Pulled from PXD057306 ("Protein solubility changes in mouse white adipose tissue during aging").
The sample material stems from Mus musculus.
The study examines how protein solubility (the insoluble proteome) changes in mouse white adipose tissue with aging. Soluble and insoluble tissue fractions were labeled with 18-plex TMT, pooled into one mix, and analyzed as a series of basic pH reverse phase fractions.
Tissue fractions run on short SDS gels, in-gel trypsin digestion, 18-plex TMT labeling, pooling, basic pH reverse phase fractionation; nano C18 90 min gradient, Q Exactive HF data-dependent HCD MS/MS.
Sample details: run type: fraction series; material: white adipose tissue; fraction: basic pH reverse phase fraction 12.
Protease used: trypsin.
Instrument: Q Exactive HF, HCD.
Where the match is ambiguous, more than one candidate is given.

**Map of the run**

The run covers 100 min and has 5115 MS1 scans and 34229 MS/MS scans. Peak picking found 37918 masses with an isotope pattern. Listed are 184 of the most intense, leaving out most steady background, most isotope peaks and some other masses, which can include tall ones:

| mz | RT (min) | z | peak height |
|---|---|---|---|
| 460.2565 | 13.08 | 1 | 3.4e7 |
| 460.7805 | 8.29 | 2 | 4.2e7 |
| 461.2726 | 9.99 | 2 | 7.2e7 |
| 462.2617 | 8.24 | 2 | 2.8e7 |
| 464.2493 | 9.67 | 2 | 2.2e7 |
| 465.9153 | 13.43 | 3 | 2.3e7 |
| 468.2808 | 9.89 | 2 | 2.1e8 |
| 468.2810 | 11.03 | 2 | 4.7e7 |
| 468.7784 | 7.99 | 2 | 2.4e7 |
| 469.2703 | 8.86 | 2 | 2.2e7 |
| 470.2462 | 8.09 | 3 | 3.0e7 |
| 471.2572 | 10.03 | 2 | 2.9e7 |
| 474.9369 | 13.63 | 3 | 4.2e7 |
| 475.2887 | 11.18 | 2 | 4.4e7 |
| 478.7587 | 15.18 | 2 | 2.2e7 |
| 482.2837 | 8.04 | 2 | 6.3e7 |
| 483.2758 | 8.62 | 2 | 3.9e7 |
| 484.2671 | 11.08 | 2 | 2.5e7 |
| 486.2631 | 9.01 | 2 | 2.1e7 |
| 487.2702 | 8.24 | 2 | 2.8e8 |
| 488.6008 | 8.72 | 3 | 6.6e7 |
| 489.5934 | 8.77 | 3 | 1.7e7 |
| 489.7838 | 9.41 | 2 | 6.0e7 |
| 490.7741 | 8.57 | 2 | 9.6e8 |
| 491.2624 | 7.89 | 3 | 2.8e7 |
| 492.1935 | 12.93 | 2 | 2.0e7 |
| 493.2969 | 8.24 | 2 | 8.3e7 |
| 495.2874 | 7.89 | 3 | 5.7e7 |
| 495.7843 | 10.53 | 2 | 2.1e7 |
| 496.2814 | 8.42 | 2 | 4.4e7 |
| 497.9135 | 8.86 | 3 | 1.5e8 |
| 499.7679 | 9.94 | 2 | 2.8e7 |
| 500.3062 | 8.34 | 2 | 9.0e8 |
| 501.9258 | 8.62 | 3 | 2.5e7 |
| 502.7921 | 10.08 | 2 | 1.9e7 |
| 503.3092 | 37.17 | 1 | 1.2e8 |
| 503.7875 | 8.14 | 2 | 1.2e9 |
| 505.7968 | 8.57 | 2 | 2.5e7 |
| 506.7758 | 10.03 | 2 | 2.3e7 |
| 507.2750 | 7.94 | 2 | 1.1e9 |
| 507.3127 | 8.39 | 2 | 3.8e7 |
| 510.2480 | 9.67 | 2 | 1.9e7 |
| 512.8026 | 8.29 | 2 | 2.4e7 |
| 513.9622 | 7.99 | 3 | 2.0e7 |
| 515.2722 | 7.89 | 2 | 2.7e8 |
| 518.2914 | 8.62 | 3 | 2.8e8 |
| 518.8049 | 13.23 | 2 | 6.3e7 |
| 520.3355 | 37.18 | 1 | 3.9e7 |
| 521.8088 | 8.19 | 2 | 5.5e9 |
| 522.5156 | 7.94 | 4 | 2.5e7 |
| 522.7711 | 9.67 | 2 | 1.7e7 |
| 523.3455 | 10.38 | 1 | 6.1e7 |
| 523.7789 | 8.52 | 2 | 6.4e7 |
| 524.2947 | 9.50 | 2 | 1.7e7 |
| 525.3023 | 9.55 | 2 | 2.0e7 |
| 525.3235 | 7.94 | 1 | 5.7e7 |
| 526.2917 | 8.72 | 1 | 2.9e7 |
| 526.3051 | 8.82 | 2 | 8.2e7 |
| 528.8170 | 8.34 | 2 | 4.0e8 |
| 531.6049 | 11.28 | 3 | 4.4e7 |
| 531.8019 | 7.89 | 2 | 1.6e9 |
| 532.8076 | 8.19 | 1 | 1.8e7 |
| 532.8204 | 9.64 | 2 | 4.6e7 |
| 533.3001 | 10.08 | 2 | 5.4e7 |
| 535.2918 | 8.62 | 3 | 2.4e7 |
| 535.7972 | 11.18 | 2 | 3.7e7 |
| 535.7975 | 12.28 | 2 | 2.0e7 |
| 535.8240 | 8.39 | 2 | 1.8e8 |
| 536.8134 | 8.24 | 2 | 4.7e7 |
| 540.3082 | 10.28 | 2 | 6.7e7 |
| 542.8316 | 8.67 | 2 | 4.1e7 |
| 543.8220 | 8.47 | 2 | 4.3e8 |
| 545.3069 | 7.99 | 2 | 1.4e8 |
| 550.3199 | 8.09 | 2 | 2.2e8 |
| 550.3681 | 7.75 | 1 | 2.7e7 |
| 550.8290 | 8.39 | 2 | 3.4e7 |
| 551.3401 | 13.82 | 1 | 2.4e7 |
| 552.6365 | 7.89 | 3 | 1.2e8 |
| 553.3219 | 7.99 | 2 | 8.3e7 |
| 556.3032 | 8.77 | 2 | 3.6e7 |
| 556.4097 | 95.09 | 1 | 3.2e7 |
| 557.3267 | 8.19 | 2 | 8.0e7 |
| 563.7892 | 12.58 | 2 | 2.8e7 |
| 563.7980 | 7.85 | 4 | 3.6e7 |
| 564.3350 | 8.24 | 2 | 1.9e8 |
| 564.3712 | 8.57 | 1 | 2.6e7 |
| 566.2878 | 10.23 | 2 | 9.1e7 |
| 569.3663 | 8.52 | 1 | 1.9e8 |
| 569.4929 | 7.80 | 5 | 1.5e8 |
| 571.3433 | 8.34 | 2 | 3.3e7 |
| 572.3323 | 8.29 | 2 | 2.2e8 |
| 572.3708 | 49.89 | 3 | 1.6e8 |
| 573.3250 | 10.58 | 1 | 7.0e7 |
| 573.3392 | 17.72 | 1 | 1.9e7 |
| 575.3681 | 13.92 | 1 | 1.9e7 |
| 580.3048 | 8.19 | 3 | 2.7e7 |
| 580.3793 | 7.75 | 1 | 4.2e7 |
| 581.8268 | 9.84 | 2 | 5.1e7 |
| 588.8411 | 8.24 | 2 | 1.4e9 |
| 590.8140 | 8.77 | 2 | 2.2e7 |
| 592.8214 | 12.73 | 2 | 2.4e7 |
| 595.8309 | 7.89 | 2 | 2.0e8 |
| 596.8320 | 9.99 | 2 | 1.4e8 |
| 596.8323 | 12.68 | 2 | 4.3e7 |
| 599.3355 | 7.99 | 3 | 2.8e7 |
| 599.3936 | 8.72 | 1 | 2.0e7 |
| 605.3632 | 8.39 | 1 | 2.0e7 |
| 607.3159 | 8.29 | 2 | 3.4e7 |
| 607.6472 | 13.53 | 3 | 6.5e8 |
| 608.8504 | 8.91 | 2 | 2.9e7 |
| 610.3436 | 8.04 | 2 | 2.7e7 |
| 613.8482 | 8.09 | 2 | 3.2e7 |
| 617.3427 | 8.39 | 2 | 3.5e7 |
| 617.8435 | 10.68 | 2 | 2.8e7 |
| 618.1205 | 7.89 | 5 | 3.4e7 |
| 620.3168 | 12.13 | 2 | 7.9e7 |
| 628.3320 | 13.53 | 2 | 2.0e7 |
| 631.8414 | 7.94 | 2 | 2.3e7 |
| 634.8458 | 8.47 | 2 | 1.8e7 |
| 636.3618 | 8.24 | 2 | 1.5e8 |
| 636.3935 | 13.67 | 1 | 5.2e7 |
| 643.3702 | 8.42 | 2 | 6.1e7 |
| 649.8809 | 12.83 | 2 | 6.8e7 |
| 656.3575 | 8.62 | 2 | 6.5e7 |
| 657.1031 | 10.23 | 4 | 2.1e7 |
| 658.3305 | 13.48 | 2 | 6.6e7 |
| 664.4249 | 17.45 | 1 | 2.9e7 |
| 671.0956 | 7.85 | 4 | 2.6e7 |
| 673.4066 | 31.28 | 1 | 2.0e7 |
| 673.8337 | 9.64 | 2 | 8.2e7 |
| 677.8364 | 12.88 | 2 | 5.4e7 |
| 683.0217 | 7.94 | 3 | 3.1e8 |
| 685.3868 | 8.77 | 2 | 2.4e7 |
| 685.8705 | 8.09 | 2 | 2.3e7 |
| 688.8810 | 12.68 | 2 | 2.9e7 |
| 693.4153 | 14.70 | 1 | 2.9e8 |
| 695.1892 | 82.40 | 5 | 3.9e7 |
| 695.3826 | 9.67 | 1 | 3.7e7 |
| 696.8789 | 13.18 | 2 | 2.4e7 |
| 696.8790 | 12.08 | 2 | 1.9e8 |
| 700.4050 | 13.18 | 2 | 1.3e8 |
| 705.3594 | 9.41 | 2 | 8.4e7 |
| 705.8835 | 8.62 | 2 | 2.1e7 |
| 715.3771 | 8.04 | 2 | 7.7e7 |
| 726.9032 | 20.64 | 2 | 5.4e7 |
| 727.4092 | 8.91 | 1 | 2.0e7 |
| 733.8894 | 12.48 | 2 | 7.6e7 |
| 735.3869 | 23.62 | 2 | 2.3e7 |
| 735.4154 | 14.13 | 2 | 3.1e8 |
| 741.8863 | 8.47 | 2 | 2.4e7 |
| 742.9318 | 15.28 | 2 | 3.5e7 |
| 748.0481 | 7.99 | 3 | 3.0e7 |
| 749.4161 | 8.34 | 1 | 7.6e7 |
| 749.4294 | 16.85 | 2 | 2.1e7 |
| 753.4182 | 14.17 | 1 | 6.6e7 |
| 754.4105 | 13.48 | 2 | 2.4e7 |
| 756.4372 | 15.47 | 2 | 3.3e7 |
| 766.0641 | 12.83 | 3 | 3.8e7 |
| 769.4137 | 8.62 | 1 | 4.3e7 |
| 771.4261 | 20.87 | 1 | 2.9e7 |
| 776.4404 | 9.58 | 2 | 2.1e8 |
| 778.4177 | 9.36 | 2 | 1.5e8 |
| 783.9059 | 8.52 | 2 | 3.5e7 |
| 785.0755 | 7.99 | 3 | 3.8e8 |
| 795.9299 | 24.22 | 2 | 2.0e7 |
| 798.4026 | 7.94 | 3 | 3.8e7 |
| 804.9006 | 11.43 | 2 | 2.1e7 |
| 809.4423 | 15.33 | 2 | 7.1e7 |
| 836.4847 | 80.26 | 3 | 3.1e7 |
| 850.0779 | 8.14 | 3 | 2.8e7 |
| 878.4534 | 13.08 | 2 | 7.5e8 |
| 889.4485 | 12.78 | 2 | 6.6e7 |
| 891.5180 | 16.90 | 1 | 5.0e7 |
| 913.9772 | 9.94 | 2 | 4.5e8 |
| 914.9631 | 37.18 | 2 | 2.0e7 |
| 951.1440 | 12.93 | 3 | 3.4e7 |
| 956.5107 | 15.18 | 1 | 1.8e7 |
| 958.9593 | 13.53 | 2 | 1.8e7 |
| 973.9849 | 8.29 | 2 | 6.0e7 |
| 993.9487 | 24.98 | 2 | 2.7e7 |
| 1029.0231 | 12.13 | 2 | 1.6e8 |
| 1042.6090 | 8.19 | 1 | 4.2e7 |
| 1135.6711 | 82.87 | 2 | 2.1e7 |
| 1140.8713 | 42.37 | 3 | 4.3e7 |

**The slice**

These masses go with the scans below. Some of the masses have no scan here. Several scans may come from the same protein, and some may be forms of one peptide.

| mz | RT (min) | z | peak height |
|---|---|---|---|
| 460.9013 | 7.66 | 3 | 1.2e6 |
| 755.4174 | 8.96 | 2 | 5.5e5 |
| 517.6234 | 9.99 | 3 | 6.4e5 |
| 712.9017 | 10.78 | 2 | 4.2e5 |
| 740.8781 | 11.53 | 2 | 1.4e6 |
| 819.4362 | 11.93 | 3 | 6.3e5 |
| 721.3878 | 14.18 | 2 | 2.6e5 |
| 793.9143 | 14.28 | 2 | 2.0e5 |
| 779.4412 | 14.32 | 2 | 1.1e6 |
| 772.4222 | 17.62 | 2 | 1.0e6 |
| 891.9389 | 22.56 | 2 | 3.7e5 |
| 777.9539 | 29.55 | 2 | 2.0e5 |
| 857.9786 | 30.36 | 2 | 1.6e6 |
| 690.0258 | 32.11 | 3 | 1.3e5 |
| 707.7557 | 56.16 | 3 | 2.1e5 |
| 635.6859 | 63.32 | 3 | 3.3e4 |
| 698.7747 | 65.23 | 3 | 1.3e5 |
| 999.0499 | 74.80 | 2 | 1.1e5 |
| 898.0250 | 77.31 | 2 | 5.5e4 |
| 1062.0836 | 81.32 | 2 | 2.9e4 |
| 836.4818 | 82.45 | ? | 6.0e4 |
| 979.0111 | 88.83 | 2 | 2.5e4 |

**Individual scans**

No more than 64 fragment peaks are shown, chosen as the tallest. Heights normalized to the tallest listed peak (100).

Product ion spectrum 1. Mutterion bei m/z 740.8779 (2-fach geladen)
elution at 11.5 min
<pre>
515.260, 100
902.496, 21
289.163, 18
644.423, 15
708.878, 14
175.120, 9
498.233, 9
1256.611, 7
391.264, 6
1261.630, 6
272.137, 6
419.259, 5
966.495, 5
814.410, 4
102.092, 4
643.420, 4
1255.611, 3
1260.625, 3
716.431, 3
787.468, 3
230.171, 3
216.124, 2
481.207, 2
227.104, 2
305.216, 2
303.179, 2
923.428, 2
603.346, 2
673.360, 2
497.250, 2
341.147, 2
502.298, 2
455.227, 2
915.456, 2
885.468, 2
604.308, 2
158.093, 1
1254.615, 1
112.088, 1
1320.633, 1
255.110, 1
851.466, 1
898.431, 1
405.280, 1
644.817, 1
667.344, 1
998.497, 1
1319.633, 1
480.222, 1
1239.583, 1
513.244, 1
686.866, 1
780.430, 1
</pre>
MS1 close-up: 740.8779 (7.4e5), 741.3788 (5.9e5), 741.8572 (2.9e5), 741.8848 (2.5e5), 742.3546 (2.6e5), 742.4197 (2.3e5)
Fragment annotation: 175.120 y1, 289.163 y2, 515.260 y4, 814.410 y7, 915.456 y8, 419.259 b1, 667.344 b3, 780.430 b4, 851.466 b5, 966.495 b6, 158.093 y1-NH3, 272.137 y2-NH3, 497.250 y4-H2O, 498.233 y4-NH3, 898.431 y8-NH3, 998.497 y9-CH4SO, 502.298 b2-CH4SO, 603.346 b3-CH4SO, 716.431 b4-CH4SO, 787.468 b5-CH4SO, 902.496 b6-CH4SO, 391.264 a1, 708.878 p-CH4SO 2+, 227.104 int PE, 341.147 int PEN, 112.088 imm. R-NH3, 305.216 cleaved tag
Shortlist:
1. [+304.2071]-NM[+15.9949]TLADPENR (99%)
From: Beta-1-syntrophin (Sntb1, Q99L88)

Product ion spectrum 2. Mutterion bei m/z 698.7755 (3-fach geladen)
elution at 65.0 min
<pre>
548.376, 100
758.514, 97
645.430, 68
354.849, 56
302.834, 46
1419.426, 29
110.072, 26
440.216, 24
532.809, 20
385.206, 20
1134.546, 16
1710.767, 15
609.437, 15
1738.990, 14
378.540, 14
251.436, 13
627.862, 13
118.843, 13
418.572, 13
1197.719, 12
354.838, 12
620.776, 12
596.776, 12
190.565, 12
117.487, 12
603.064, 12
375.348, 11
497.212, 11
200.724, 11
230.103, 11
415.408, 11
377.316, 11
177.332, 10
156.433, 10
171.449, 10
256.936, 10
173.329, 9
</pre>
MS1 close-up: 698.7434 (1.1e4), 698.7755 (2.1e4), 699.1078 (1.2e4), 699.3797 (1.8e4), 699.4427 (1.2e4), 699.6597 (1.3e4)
Fragment annotation: 548.376 y2, 645.430 b3, 758.514 b4, 1197.719 b8, 440.216 int PIND, 110.072 imm. H
Shortlist:
1. [+304.2071]-LLNIPINDIVHPK[+304.2071] (90%)
From: DnaJ homolog subfamily B member 13 (Dnajb13, Q80Y75)

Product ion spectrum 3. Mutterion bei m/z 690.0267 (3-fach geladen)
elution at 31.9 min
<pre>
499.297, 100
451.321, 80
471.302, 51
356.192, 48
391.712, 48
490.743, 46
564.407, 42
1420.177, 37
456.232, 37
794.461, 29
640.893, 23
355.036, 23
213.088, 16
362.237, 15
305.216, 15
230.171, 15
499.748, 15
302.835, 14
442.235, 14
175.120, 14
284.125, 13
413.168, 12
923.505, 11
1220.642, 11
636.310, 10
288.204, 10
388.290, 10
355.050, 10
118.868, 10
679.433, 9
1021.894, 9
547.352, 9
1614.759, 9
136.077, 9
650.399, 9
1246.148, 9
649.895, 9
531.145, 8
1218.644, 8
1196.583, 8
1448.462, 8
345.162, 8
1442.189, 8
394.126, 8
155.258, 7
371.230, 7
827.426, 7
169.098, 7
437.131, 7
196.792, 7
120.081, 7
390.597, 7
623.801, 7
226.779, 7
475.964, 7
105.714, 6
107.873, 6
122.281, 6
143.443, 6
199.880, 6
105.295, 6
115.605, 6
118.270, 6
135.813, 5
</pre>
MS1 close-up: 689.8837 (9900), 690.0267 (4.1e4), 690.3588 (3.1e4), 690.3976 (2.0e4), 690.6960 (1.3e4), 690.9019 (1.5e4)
Fragment annotation: 451.321 y1, 564.407 y2, 679.433 y3, 794.461 y4, 923.505 y5, 362.237 b1, 499.297 b2, 356.192 b4 2+, 391.712 b5 2+, 456.232 b6 2+, 499.748 b7 2+, 490.743 b7-H2O 2+, 471.302 a2, 213.088 int PD, 284.125 int PDA, 413.168 int PDAE, 120.081 imm. F, 305.216 cleaved tag
Shortlist:
1. [+304.2071]-GHPDAESFEDDLK[+304.2071] (99%)
From: Methylenetetrahydrofolate reductase (NADPH) (Mthfr, Q9WU20)

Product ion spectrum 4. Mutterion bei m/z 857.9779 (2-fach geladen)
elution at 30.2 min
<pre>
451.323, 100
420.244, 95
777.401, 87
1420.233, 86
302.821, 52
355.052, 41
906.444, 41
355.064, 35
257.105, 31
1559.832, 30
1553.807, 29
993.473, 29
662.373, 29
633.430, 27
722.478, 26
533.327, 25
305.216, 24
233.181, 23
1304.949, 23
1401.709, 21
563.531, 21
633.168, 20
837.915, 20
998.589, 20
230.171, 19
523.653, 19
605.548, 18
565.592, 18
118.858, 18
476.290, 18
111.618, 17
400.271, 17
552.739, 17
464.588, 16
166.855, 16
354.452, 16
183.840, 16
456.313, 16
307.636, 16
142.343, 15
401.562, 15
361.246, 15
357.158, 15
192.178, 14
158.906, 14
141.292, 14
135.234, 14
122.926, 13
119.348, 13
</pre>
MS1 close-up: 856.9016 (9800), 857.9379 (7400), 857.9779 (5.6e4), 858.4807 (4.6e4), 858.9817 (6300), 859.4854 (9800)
Fragment annotation: 451.323 y1, 722.478 y4, 420.244 b1, 533.327 b2, 662.373 b3, 777.401 b4, 906.444 b5, 993.473 b6, 305.216 cleaved tag
Shortlist:
1. [+304.2071]-DIEDESTGLK[+304.2071] (99%)
From: Leukocyte elastase inhibitor A (Serpinb1a, Q9D154) (or a close relative)

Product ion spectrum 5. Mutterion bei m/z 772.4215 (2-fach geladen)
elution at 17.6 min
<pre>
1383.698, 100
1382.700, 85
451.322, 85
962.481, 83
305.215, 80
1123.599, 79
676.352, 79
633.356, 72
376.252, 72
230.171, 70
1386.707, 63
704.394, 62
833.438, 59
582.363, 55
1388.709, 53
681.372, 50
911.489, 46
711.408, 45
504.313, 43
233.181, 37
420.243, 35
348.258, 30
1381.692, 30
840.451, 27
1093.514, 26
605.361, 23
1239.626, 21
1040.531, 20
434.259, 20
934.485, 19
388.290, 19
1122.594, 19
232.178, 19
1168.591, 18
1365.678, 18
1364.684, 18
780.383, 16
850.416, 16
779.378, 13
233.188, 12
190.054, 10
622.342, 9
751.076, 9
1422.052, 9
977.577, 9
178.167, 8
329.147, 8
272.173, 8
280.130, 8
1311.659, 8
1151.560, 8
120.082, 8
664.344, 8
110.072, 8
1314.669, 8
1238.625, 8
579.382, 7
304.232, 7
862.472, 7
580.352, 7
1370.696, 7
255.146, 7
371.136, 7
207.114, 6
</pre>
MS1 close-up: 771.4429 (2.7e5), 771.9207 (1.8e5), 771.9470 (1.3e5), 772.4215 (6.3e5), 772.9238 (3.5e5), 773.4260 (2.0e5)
Fragment annotation: 451.322 y1, 582.363 y2, 711.408 y3, 840.451 y4, 911.489 y5, 1040.531 y6, 1168.591 y7, 376.252 b1, 504.313 b2, 633.356 b3, 704.394 b4, 833.438 b5, 962.481 b6, 1093.514 b7, 1151.560 y7-NH3, 348.258 a1, 605.361 a3, 934.485 a6, 329.147 int QEA, 305.215 cleaved tag
Shortlist:
1. [+304.2071]-AQEAEEMK[+304.2071] (99%)
From: Torsin-1A-interacting protein 1 (Tor1aip1, Q921T2)

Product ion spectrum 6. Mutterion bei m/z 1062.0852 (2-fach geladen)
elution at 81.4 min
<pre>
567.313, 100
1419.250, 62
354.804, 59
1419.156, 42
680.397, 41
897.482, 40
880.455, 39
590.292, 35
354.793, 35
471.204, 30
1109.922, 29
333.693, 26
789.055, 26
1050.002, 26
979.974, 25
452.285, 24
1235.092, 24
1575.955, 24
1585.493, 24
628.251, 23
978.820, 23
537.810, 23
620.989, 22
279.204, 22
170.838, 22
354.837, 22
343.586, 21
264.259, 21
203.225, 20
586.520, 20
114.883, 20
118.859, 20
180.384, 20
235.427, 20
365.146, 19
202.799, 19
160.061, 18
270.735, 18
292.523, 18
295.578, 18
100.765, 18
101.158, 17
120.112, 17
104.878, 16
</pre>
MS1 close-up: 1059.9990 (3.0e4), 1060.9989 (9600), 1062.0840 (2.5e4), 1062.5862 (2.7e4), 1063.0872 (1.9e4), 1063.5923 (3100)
Fragment annotation: 590.292 y6, 897.482 y9, 452.285 b1, 567.313 b2, 680.397 b3, 880.455 y9-NH3
Shortlist:
1. [+304.2071]-FDLLATNFPPLPGSSSR (90%)
From: La-related protein 4 (Larp4, Q8BWW4)

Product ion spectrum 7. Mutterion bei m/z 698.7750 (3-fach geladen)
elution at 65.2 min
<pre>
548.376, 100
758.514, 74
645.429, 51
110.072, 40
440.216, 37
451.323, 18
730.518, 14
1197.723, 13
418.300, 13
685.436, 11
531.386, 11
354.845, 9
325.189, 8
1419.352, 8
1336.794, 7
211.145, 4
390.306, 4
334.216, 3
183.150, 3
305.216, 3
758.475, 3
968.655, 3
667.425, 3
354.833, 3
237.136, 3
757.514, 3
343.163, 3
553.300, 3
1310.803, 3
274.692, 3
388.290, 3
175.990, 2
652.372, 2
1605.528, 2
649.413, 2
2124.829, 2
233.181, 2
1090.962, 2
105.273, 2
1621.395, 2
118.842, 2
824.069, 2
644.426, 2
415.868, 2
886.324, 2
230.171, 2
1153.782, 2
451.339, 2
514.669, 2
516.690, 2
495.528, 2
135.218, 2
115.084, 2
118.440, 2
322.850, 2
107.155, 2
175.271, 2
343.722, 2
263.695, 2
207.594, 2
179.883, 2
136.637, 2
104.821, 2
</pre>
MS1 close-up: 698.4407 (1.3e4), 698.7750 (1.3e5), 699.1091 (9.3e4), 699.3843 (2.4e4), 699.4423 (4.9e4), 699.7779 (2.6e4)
Same precursor as scan 2 and at about the same time. The peaks in common include scan 2's b3, b4, b8 and y2.
Fragment annotation: 451.323 y1, 548.376 y2, 274.692 y2 2+, 685.436 y3, 1336.794 y9, 418.300 b1, 531.386 b2, 645.429 b3, 758.514 b4, 968.655 b6, 1197.723 b8, 1310.803 b9, 667.425 y3-H2O, 390.306 a1, 730.518 a4, 183.150 int IP-CO, 211.145 int IP, 237.136 int VH, 325.189 int NIP, 343.163 int IND, 440.216 int PIND, 553.300 int PINDI, 652.372 int PINDIV, 110.072 imm. H, 305.216 cleaved tag
Shortlist:
1. [+304.2071]-LLNIPINDIVHPK[+304.2071] (99%)
From: DnaJ homolog subfamily B member 13 (Dnajb13, Q80Y75)

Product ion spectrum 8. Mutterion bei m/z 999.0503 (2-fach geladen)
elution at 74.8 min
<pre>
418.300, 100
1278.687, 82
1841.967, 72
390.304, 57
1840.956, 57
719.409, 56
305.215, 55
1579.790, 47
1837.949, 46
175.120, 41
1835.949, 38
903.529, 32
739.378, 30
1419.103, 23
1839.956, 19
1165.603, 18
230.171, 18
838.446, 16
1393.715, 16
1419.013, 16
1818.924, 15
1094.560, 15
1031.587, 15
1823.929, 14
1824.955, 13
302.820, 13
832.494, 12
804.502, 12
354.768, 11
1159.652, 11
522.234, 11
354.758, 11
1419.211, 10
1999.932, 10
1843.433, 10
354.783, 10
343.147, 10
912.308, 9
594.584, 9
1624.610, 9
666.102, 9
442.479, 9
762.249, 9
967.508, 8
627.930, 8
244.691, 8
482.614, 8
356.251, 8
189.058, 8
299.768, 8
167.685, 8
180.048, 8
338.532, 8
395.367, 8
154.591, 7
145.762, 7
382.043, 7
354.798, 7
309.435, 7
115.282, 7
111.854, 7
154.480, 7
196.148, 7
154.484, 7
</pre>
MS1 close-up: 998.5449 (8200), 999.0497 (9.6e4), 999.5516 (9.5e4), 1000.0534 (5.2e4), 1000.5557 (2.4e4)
Fragment annotation: 175.120 y1, 739.378 y6, 838.446 y7, 1094.560 y9, 1165.603 y10, 1278.687 y11, 1393.715 y12, 1579.790 y13, 418.300 b1, 719.409 b3, 832.494 b4, 903.529 b5, 1031.587 b6, 1159.652 b7, 522.234 y4-NH3, 390.304 a1, 804.502 a4, 305.215 cleaved tag
Shortlist:
1. [+304.2071]-IWDLAQQVSLNSYR (99%)
From: Methylosome protein WDR77 (Wdr77, Q99J09)

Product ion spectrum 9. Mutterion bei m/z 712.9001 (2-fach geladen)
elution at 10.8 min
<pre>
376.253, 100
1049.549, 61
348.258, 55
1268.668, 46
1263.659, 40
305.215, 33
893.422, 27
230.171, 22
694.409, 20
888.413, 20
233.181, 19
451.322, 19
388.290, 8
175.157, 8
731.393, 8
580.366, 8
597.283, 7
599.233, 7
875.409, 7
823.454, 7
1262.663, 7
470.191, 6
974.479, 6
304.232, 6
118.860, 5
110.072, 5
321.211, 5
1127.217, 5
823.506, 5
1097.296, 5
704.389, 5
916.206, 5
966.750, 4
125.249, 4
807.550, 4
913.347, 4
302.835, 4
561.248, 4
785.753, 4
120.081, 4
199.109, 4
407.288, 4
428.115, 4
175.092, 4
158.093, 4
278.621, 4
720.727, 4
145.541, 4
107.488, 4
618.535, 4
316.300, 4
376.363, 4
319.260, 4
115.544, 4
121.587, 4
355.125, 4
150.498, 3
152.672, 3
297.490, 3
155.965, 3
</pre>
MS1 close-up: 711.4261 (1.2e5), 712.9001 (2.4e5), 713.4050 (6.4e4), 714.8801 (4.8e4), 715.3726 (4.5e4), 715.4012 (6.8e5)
Fragment annotation: 451.322 y1, 580.366 y2, 694.409 y3, 823.454 y4, 1049.549 y6, 376.253 b1, 731.393 b4, 974.479 b6, 348.258 a1, 704.389 p-NH3 2+, 470.191 int PEEN, 599.233 int PEENE, 305.215 cleaved tag
Shortlist:
1. [+304.2071]-APEENEK[+304.2071] (95%)
From: Ig delta chain C region membrane-bound form (P01882)

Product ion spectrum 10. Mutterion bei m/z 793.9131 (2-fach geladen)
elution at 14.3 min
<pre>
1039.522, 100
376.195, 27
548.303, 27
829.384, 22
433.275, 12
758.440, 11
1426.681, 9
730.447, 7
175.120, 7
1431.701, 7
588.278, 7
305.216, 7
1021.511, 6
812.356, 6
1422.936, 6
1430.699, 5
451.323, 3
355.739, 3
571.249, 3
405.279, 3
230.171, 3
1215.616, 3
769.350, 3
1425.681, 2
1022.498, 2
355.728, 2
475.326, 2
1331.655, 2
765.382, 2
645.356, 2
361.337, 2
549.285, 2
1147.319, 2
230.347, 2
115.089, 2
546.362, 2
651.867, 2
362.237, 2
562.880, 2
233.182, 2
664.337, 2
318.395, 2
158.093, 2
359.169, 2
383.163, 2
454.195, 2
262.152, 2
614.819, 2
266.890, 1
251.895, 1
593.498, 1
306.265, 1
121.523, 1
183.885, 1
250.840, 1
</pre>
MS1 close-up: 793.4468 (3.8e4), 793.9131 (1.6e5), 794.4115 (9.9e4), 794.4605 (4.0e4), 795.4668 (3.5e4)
Fragment annotation: 175.120 y1, 262.152 y2, 376.195 y3, 588.278 y5, 829.384 y8, 1039.522 y10, 433.275 b1, 548.303 b2, 645.356 b3, 758.440 b4, 158.093 y1-NH3, 359.169 y3-NH3, 571.249 y5-NH3, 812.356 y8-NH3, 1021.511 y10-H2O, 1022.498 y10-NH3, 405.279 a1, 730.447 a4, 454.195 int PGSPD, 305.216 cleaved tag
Shortlist:
1. [+304.2071]-QDPIPGSPDNSR (99%)
From: Rho GTPase-activating protein 7 (Dlc1, Q9R0Z9)

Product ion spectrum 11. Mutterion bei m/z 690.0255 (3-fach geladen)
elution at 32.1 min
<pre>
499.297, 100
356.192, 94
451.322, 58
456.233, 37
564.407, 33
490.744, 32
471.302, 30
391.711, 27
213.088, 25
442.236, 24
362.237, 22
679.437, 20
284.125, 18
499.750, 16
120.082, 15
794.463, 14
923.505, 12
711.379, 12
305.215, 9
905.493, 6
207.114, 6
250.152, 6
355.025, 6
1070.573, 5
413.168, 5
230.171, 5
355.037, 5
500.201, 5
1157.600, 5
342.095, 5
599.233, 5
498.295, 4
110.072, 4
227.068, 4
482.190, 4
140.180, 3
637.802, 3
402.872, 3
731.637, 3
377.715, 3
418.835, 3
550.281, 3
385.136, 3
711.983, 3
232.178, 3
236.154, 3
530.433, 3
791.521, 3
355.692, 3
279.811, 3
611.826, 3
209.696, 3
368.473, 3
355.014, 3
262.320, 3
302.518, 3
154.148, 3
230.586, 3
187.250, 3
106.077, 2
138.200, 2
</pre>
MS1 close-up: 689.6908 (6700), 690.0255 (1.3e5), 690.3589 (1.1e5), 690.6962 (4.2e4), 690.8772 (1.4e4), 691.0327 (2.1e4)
Same precursor as scan 3 and at about the same time. Shared peaks include scan 3's b5 2+, b6 2+, b7 2+, y1, y2, y3, y4 and y5.
Fragment annotation: 451.322 y1, 564.407 y2, 679.437 y3, 794.463 y4, 923.505 y5, 1070.573 y6, 1157.600 y7, 362.237 b1, 499.297 b2, 250.152 b2 2+, 711.379 b4, 356.192 b4 2+, 391.711 b5 2+, 456.233 b6 2+, 499.750 b7 2+, 637.802 b9 2+, 905.493 y5-H2O, 490.744 b7-H2O 2+, 471.302 a2, 213.088 int PD, 284.125 int PDA, 413.168 int PDAE, 500.201 int PDAES, 110.072 imm. H, 120.082 imm. F, 305.215 cleaved tag
Shortlist:
1. [+304.2071]-GHPDAESFEDDLK[+304.2071] (99%)
From: Methylenetetrahydrofolate reductase (NADPH) (Mthfr, Q9WU20)

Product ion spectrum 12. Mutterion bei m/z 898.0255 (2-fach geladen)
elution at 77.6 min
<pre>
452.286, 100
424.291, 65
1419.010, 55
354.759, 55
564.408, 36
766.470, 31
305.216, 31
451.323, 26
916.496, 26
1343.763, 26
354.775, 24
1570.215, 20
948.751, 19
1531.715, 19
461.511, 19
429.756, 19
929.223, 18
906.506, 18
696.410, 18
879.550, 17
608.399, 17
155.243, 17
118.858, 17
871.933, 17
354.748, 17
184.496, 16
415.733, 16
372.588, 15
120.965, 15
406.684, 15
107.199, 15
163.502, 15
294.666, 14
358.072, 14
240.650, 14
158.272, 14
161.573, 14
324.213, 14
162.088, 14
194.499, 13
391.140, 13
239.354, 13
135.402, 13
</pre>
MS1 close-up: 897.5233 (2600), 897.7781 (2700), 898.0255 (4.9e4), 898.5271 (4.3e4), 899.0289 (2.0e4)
Fragment annotation: 451.323 y1, 564.408 y2, 766.470 y4, 879.550 y5, 1343.763 y9, 452.286 b1, 696.410 b3, 916.496 b5, 424.291 a1, 305.216 cleaved tag
Shortlist:
1. [+304.2071]-FPFGYISDLK[+304.2071] (99%)
From: Leukocyte elastase inhibitor A (Serpinb1a, Q9D154) (or a close relative)

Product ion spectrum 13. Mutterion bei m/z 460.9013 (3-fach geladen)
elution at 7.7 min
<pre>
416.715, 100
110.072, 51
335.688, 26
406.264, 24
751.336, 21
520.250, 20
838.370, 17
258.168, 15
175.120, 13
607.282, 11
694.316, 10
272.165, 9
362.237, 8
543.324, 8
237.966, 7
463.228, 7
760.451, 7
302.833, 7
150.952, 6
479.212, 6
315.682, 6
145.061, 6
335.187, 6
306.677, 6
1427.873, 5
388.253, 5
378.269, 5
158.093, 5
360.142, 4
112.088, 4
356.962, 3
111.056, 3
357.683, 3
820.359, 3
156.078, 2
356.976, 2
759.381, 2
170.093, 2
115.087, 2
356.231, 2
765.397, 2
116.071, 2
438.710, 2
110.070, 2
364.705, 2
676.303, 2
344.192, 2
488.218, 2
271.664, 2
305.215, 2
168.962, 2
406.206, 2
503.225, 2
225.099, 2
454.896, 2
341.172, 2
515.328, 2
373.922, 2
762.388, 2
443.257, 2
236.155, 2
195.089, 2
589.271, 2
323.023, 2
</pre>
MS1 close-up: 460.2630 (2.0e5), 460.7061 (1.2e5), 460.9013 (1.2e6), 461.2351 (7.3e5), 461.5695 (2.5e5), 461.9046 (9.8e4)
Fragment annotation: 175.120 y1, 406.206 y4, 463.228 y5, 520.250 y6, 607.282 y7, 694.316 y8, 751.336 y9, 838.370 y10, 488.218 y11 2+, 406.264 b1, 543.324 b2, 272.165 b2 2+, 315.682 b3 2+, 344.192 b4 2+, 158.093 y1-NH3, 503.225 y6-NH3, 589.271 y7-H2O, 676.303 y8-H2O, 820.359 y10-H2O, 479.212 y11-H2O 2+, 306.677 b3-H2O 2+, 335.187 b4-H2O 2+, 378.269 a1, 515.328 a2, 454.896 p-H2O 3+, 145.061 int SG, 225.099 int HS, 110.072 imm. H, 112.088 imm. R-NH3, 305.215 cleaved tag
Shortlist:
1. [+304.2071]-THSGSSGGSGSR (99%)
From: Abl interactor 1 (Abi1, Q8CBW3)

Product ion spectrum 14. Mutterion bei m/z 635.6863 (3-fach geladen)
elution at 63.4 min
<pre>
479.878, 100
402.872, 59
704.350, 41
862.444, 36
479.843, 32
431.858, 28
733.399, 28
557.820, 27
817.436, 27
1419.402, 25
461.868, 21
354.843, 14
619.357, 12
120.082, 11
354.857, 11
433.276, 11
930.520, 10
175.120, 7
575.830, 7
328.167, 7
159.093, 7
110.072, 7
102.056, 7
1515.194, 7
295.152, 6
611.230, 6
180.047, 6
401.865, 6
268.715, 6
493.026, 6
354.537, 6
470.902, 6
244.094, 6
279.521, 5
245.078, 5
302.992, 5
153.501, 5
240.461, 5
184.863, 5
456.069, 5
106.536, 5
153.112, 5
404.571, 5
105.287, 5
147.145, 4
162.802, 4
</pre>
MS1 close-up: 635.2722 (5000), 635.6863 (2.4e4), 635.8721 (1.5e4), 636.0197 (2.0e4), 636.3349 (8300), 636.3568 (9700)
Fragment annotation: 175.120 y1, 704.350 y6, 817.436 y7, 930.520 y8, 433.276 b2, 619.357 b3, 733.399 b4, 862.444 b5, 295.152 y2-NH3, 102.056 imm. E, 110.072 imm. H, 120.082 imm. F, 159.093 imm. W
Shortlist:
1. [+304.2071]-AGWNELLIASFSHR (99%)
From: Retinoic acid receptor RXR-beta (Rxrb, P28704) (or a close relative)

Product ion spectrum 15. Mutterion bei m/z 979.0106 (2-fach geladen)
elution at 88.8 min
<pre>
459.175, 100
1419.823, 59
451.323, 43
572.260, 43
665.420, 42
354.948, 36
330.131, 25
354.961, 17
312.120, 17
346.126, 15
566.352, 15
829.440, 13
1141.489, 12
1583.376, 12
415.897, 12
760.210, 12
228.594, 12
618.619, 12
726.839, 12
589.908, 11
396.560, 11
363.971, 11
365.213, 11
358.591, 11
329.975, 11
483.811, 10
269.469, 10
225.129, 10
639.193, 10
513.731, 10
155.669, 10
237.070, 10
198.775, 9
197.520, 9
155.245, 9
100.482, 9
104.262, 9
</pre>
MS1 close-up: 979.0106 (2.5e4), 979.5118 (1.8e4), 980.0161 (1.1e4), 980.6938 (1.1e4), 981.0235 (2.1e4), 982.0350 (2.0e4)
Fragment annotation: 451.323 y1, 566.352 y2, 665.420 y3, 330.131 b3, 459.175 b4, 572.260 b5, 312.120 b3-H2O, 346.126 int SEE
Shortlist:
1. [+42.0106]-ASEELYEVESIVDK[+304.2071] (90%)
From: Isoform 2 of Chromodomain Y-like protein (Cdyl, Q9WTK2-2)

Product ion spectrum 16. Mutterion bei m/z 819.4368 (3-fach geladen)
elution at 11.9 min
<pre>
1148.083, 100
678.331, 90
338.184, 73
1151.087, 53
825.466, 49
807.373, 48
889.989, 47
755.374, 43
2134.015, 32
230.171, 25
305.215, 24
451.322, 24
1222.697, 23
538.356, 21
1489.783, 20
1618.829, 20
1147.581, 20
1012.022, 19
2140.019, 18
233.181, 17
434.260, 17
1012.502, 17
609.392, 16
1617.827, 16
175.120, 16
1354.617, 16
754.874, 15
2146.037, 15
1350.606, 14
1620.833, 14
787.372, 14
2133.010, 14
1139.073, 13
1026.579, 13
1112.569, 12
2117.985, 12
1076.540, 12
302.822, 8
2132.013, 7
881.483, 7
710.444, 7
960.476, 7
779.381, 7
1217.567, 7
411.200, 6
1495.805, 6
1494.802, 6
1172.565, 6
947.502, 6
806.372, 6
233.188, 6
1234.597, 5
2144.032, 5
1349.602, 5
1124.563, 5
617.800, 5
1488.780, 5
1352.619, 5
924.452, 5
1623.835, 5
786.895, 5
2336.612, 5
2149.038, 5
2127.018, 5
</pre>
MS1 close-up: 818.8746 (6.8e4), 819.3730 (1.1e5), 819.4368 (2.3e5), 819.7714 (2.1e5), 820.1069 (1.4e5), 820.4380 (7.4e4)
Fragment annotation: 451.322 y1, 538.356 y2, 609.392 y3, 710.444 y4, 1026.579 y7, 1222.697 y9, 825.466 y13 2+, 889.989 y14 2+, 947.502 y15 2+, 1012.022 y16 2+, 434.260 b1, 678.331 b3, 807.373 b4, 1234.597 b8, 617.800 b8 2+, 924.452 b14 2+, 1217.567 b8-NH3, 779.381 a4, 305.215 cleaved tag
Shortlist:
1. [+304.2071]-EEDEPSSRPVTSQTASK[+304.2071] (99%)
From: Torsin-1A-interacting protein 1 (Tor1aip1, Q921T2)

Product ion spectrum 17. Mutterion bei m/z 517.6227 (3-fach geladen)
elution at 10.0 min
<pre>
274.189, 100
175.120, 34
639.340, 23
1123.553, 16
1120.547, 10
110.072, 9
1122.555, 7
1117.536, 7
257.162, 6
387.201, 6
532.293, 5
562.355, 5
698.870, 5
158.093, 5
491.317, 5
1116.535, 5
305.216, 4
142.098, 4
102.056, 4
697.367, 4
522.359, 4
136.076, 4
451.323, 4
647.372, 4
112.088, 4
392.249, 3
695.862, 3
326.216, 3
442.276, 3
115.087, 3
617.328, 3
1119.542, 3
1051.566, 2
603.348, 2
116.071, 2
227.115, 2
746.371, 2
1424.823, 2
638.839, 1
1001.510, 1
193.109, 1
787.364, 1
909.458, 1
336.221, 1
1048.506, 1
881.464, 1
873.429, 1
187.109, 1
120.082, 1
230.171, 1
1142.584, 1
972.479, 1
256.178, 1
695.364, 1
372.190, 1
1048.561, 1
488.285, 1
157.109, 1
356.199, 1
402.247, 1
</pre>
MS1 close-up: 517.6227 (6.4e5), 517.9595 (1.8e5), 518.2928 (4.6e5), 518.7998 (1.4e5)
Fragment annotation: 175.120 y1, 274.189 y2, 488.285 y4, 617.328 y5, 746.371 y6, 392.249 b1, 491.317 b2, 562.355 b3, 532.293 b7 2+, 639.340 b9 2+, 157.109 y1-H2O, 158.093 y1-NH3, 256.178 y2-H2O, 257.162 y2-NH3, 372.190 y3-NH3, 972.479 y8-NH3, 1142.584 y10-NH3, 102.056 imm. E, 112.088 imm. R-NH3, 305.216 cleaved tag
Shortlist:
1. [+304.2071]-SVASREEVDVR (99%)
From: Histidine--tRNA ligase, cytoplasmic (Hars1, Q61035)

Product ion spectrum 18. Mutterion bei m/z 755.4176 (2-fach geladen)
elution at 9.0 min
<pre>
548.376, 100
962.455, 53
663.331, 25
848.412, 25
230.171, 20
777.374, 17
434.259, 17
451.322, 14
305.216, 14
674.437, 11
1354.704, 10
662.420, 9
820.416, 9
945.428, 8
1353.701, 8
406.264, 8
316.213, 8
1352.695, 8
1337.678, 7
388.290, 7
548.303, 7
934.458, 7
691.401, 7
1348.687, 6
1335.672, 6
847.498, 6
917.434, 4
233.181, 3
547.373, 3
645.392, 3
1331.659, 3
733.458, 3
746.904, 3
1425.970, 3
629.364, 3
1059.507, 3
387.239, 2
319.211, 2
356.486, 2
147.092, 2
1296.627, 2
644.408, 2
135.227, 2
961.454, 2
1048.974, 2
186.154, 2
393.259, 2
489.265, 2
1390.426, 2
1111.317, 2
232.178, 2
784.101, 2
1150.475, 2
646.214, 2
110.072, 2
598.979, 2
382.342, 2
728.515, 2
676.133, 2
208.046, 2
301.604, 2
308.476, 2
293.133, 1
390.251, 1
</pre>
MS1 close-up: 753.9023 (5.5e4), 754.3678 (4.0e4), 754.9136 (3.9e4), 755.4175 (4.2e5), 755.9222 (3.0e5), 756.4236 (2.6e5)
Fragment annotation: 451.322 y1, 548.376 y2, 662.420 y3, 733.458 y4, 847.498 y5, 434.259 b1, 548.303 b2, 663.331 b3, 777.374 b4, 848.412 b5, 962.455 b6, 1059.507 b7, 644.408 y3-H2O, 645.392 y3-NH3, 945.428 b6-NH3, 406.264 a1, 820.416 a5, 934.458 a6, 746.904 p-NH3 2+, 305.216 cleaved tag
Shortlist:
1. [+304.2071]-ENDNANPK[+304.2071] (99%)
From: Complement C1r-A subcomponent (C1ra, Q8CG16)

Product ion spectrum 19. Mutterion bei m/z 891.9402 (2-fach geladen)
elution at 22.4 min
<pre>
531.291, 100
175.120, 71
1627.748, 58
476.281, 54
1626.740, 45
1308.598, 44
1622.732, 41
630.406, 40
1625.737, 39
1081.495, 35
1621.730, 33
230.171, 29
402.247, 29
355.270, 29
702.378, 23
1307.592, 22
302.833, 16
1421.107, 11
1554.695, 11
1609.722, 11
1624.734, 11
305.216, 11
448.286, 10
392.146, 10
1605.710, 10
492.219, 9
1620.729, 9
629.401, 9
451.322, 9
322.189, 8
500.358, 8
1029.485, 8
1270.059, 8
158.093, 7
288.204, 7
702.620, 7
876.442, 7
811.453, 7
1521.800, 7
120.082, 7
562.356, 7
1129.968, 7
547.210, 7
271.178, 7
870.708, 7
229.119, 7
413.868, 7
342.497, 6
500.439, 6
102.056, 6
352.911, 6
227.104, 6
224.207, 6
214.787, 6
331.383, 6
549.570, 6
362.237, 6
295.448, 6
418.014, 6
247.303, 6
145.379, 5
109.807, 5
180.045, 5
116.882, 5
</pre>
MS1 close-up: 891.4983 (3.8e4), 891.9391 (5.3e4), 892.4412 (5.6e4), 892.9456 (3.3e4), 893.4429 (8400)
Fragment annotation: 175.120 y1, 288.204 y2, 402.247 y3, 531.291 y4, 1081.495 y9, 1307.592 y11, 362.237 b1, 476.281 b2, 702.378 b4, 876.442 b6, 158.093 y1-NH3, 271.178 y2-NH3, 448.286 a2, 102.056 imm. E, 120.082 imm. F, 305.216 cleaved tag
Shortlist:
1. [+304.2071]-GNPESSFNDENLR (99%)
From: Cytochrome P450 (Cyp2d22, Q9JKY7)

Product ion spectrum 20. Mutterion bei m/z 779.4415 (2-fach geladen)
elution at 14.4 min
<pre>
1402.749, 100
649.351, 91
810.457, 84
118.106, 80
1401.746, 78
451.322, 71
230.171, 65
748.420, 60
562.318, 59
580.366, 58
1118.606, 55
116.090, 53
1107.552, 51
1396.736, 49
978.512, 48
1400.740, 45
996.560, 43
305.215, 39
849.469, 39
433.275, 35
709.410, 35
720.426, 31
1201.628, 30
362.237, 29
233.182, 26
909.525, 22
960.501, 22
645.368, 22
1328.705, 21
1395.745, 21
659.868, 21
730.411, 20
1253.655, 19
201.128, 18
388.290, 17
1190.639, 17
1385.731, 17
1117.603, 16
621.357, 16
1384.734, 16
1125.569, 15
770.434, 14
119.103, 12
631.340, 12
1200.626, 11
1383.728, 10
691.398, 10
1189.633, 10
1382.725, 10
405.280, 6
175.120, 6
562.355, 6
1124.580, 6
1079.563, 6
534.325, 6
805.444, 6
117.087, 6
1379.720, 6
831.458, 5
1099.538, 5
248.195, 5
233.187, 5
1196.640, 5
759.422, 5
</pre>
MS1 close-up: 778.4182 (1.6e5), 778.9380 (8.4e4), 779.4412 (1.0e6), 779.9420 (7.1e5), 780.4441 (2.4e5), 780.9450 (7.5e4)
Fragment annotation: 451.322 y1, 580.366 y2, 709.410 y3, 810.457 y4, 909.525 y5, 996.560 y6, 1196.640 y8, 362.237 b1, 433.275 b2, 562.318 b3, 649.351 b4, 748.420 b5, 849.469 b6, 978.512 b7, 1107.552 b8, 562.355 y2-H2O, 691.398 y3-H2O, 631.340 b4-H2O, 730.411 b5-H2O, 831.458 b6-H2O, 960.501 b7-H2O, 405.280 a2, 534.325 a3, 621.357 a4, 720.426 a5, 1079.563 a8, 770.434 p-H2O 2+, 305.215 cleaved tag
Shortlist:
1. [+304.2071]-GAESVTEEK[+304.2071] (99%)
From: Signal transducer and activator of transcription 5A (Stat5a, P42230) (or a close relative)

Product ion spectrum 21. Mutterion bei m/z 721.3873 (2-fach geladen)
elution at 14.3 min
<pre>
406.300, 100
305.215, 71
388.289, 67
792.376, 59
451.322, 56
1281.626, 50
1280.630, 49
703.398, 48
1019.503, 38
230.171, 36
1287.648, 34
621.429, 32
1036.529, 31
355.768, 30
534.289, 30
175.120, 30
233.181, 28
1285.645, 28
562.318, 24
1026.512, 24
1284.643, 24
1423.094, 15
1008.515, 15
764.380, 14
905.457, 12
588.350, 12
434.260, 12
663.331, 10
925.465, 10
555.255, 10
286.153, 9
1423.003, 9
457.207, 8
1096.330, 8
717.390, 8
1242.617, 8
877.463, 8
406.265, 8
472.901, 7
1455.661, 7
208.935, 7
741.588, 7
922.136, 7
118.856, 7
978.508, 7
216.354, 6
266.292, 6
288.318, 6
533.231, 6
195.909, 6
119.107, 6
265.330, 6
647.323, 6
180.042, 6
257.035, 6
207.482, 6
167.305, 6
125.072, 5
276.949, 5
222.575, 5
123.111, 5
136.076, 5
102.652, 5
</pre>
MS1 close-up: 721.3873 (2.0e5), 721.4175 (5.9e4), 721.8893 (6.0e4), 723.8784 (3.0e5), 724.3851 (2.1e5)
Fragment annotation: 175.120 y1, 588.350 y5, 717.390 y6, 1008.515 y8, 434.260 b1, 562.318 b2, 925.465 b5, 1026.512 b6, 286.153 y2-NH3, 406.265 a1, 136.076 imm. Y, 305.215 cleaved tag
Shortlist:
1. [+304.2071]-EQYEATIQR (90%)
From: Centrosomal protein of 131 kDa (Cep131, Q62036)

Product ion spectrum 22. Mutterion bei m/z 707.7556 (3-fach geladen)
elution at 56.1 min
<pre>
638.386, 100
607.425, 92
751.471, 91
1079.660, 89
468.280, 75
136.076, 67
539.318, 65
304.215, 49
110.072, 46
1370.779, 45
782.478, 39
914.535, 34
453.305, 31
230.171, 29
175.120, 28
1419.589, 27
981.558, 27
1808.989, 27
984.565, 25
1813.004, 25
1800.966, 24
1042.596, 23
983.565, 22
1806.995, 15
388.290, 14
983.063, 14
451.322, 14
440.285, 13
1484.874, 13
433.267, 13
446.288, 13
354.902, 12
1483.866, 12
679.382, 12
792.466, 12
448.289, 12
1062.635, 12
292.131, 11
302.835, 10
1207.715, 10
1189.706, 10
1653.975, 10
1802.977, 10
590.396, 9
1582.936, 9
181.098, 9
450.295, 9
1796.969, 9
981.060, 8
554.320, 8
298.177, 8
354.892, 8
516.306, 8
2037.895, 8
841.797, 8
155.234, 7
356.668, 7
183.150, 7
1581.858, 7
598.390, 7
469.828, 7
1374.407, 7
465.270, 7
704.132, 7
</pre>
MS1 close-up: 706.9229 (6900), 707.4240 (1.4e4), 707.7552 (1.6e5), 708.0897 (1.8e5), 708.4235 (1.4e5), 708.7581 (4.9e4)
Fragment annotation: 175.120 y1, 607.425 y2, 304.215 y2 2+, 1079.660 y6, 1207.715 y7, 1370.779 y8, 1483.866 y9, 1582.936 y10, 1653.975 y11, 468.280 b1, 539.318 b2, 638.386 b3, 751.471 b4, 914.535 b5, 1042.596 b6, 590.396 y2-NH3, 1062.635 y6-NH3, 1189.706 y7-H2O, 440.285 a1, 292.131 int YQ, 136.076 imm. Y, 1484.874 y9 M+1
Shortlist:
1. [+304.2071]-YAVLYQPLFDK[+304.2071]R (99%)
From: Nucleosome assembly protein 1-like 1 (Nap1l1, P28656)

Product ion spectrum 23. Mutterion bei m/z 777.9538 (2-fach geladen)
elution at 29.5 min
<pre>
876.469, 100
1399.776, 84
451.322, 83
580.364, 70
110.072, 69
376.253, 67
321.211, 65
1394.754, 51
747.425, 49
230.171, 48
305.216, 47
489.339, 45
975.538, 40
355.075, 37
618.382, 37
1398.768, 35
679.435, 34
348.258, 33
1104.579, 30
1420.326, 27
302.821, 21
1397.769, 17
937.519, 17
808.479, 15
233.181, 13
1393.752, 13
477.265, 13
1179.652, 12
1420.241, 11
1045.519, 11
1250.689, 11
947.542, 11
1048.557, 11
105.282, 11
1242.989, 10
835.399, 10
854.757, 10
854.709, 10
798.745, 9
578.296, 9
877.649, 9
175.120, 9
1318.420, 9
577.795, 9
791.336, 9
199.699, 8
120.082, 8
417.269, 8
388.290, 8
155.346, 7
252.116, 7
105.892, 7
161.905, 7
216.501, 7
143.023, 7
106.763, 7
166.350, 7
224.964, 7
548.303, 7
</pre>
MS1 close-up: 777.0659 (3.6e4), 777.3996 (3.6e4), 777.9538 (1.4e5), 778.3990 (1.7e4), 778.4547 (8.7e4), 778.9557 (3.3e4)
Fragment annotation: 451.322 y1, 580.364 y2, 679.435 y3, 808.479 y4, 937.519 y5, 1179.652 y7, 376.253 b1, 489.339 b2, 618.382 b3, 747.425 b4, 876.469 b5, 975.538 b6, 1104.579 b7, 1048.557 y6-H2O, 348.258 a1, 947.542 a6, 305.216 cleaved tag
Shortlist:
1. [+304.2071]-ALEEEVEK[+304.2071] (99%)
From: Optineurin (Optn, Q8K3K8)

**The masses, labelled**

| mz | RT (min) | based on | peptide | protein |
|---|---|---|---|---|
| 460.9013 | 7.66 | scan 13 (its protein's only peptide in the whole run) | [+304.2071]-THSGSSGGSGSR | Abi1 (rests on one peptide) |
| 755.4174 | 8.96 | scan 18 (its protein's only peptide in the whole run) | [+304.2071]-ENDNANPK[+304.2071] | C1ra (rests on one peptide) |
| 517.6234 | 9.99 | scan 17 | [+304.2071]-SVASREEVDVR | Hars1 |
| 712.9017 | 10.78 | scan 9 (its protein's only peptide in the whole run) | [+304.2071]-APEENEK[+304.2071] | Ig delta chain C region membrane-bound form (P01882) (rests on one peptide) |
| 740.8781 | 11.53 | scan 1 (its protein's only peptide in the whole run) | [+304.2071]-NM[+15.9949]TLADPENR | Sntb1 (rests on one peptide) |
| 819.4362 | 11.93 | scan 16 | [+304.2071]-EEDEPSSRPVTSQTASK[+304.2071] | Tor1aip1 |
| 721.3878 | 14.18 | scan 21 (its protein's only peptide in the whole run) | [+304.2071]-EQYEATIQR | Cep131 (rests on one peptide) |
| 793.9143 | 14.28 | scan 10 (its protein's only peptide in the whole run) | [+304.2071]-QDPIPGSPDNSR | Dlc1 (rests on one peptide) |
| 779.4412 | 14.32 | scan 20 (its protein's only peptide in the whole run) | [+304.2071]-GAESVTEEK[+304.2071] | Stat5a (or a close relative) (rests on one peptide) |
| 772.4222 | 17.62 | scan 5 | [+304.2071]-AQEAEEMK[+304.2071] | Tor1aip1 |
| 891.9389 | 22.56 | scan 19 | [+304.2071]-GNPESSFNDENLR | Cyp2d22 |
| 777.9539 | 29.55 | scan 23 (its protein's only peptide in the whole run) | [+304.2071]-ALEEEVEK[+304.2071] | Optn (rests on one peptide) |
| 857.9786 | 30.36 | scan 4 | [+304.2071]-DIEDESTGLK[+304.2071] | Serpinb1a (or a close relative) |
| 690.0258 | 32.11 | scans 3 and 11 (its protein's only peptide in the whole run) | [+304.2071]-GHPDAESFEDDLK[+304.2071] | Mthfr (rests on one peptide) |
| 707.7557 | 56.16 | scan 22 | [+304.2071]-YAVLYQPLFDK[+304.2071]R | Nap1l1 |
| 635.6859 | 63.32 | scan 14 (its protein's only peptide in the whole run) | [+304.2071]-AGWNELLIASFSHR | Rxrb (or a close relative) (rests on one peptide) |
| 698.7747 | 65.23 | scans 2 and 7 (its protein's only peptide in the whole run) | [+304.2071]-LLNIPINDIVHPK[+304.2071] | Dnajb13 (rests on one peptide) |
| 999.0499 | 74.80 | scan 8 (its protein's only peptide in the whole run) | [+304.2071]-IWDLAQQVSLNSYR | Wdr77 (rests on one peptide) |
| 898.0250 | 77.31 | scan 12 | [+304.2071]-FPFGYISDLK[+304.2071] | Serpinb1a (or a close relative) |
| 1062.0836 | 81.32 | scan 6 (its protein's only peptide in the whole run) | [+304.2071]-FDLLATNFPPLPGSSSR | Larp4 (rests on one peptide) |
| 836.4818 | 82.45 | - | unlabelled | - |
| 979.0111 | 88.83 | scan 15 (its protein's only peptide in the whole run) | [+42.0106]-ASEELYEVESIVDK[+304.2071] | Cdyl (rests on one peptide) |

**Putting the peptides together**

- Scans 4 and 12: 2 peptides of Leukocyte elastase inhibitor A (Serpinb1a, Q9D154). These scans cover residues 204-213 and 235-244 of its 379 residues. Each could also come from a close relative.
- Scans 5 and 16: 2 peptides of Torsin-1A-interacting protein 1 (Tor1aip1, Q921T2). These scans cover residues 116-123 and 159-175 of its 595 residues.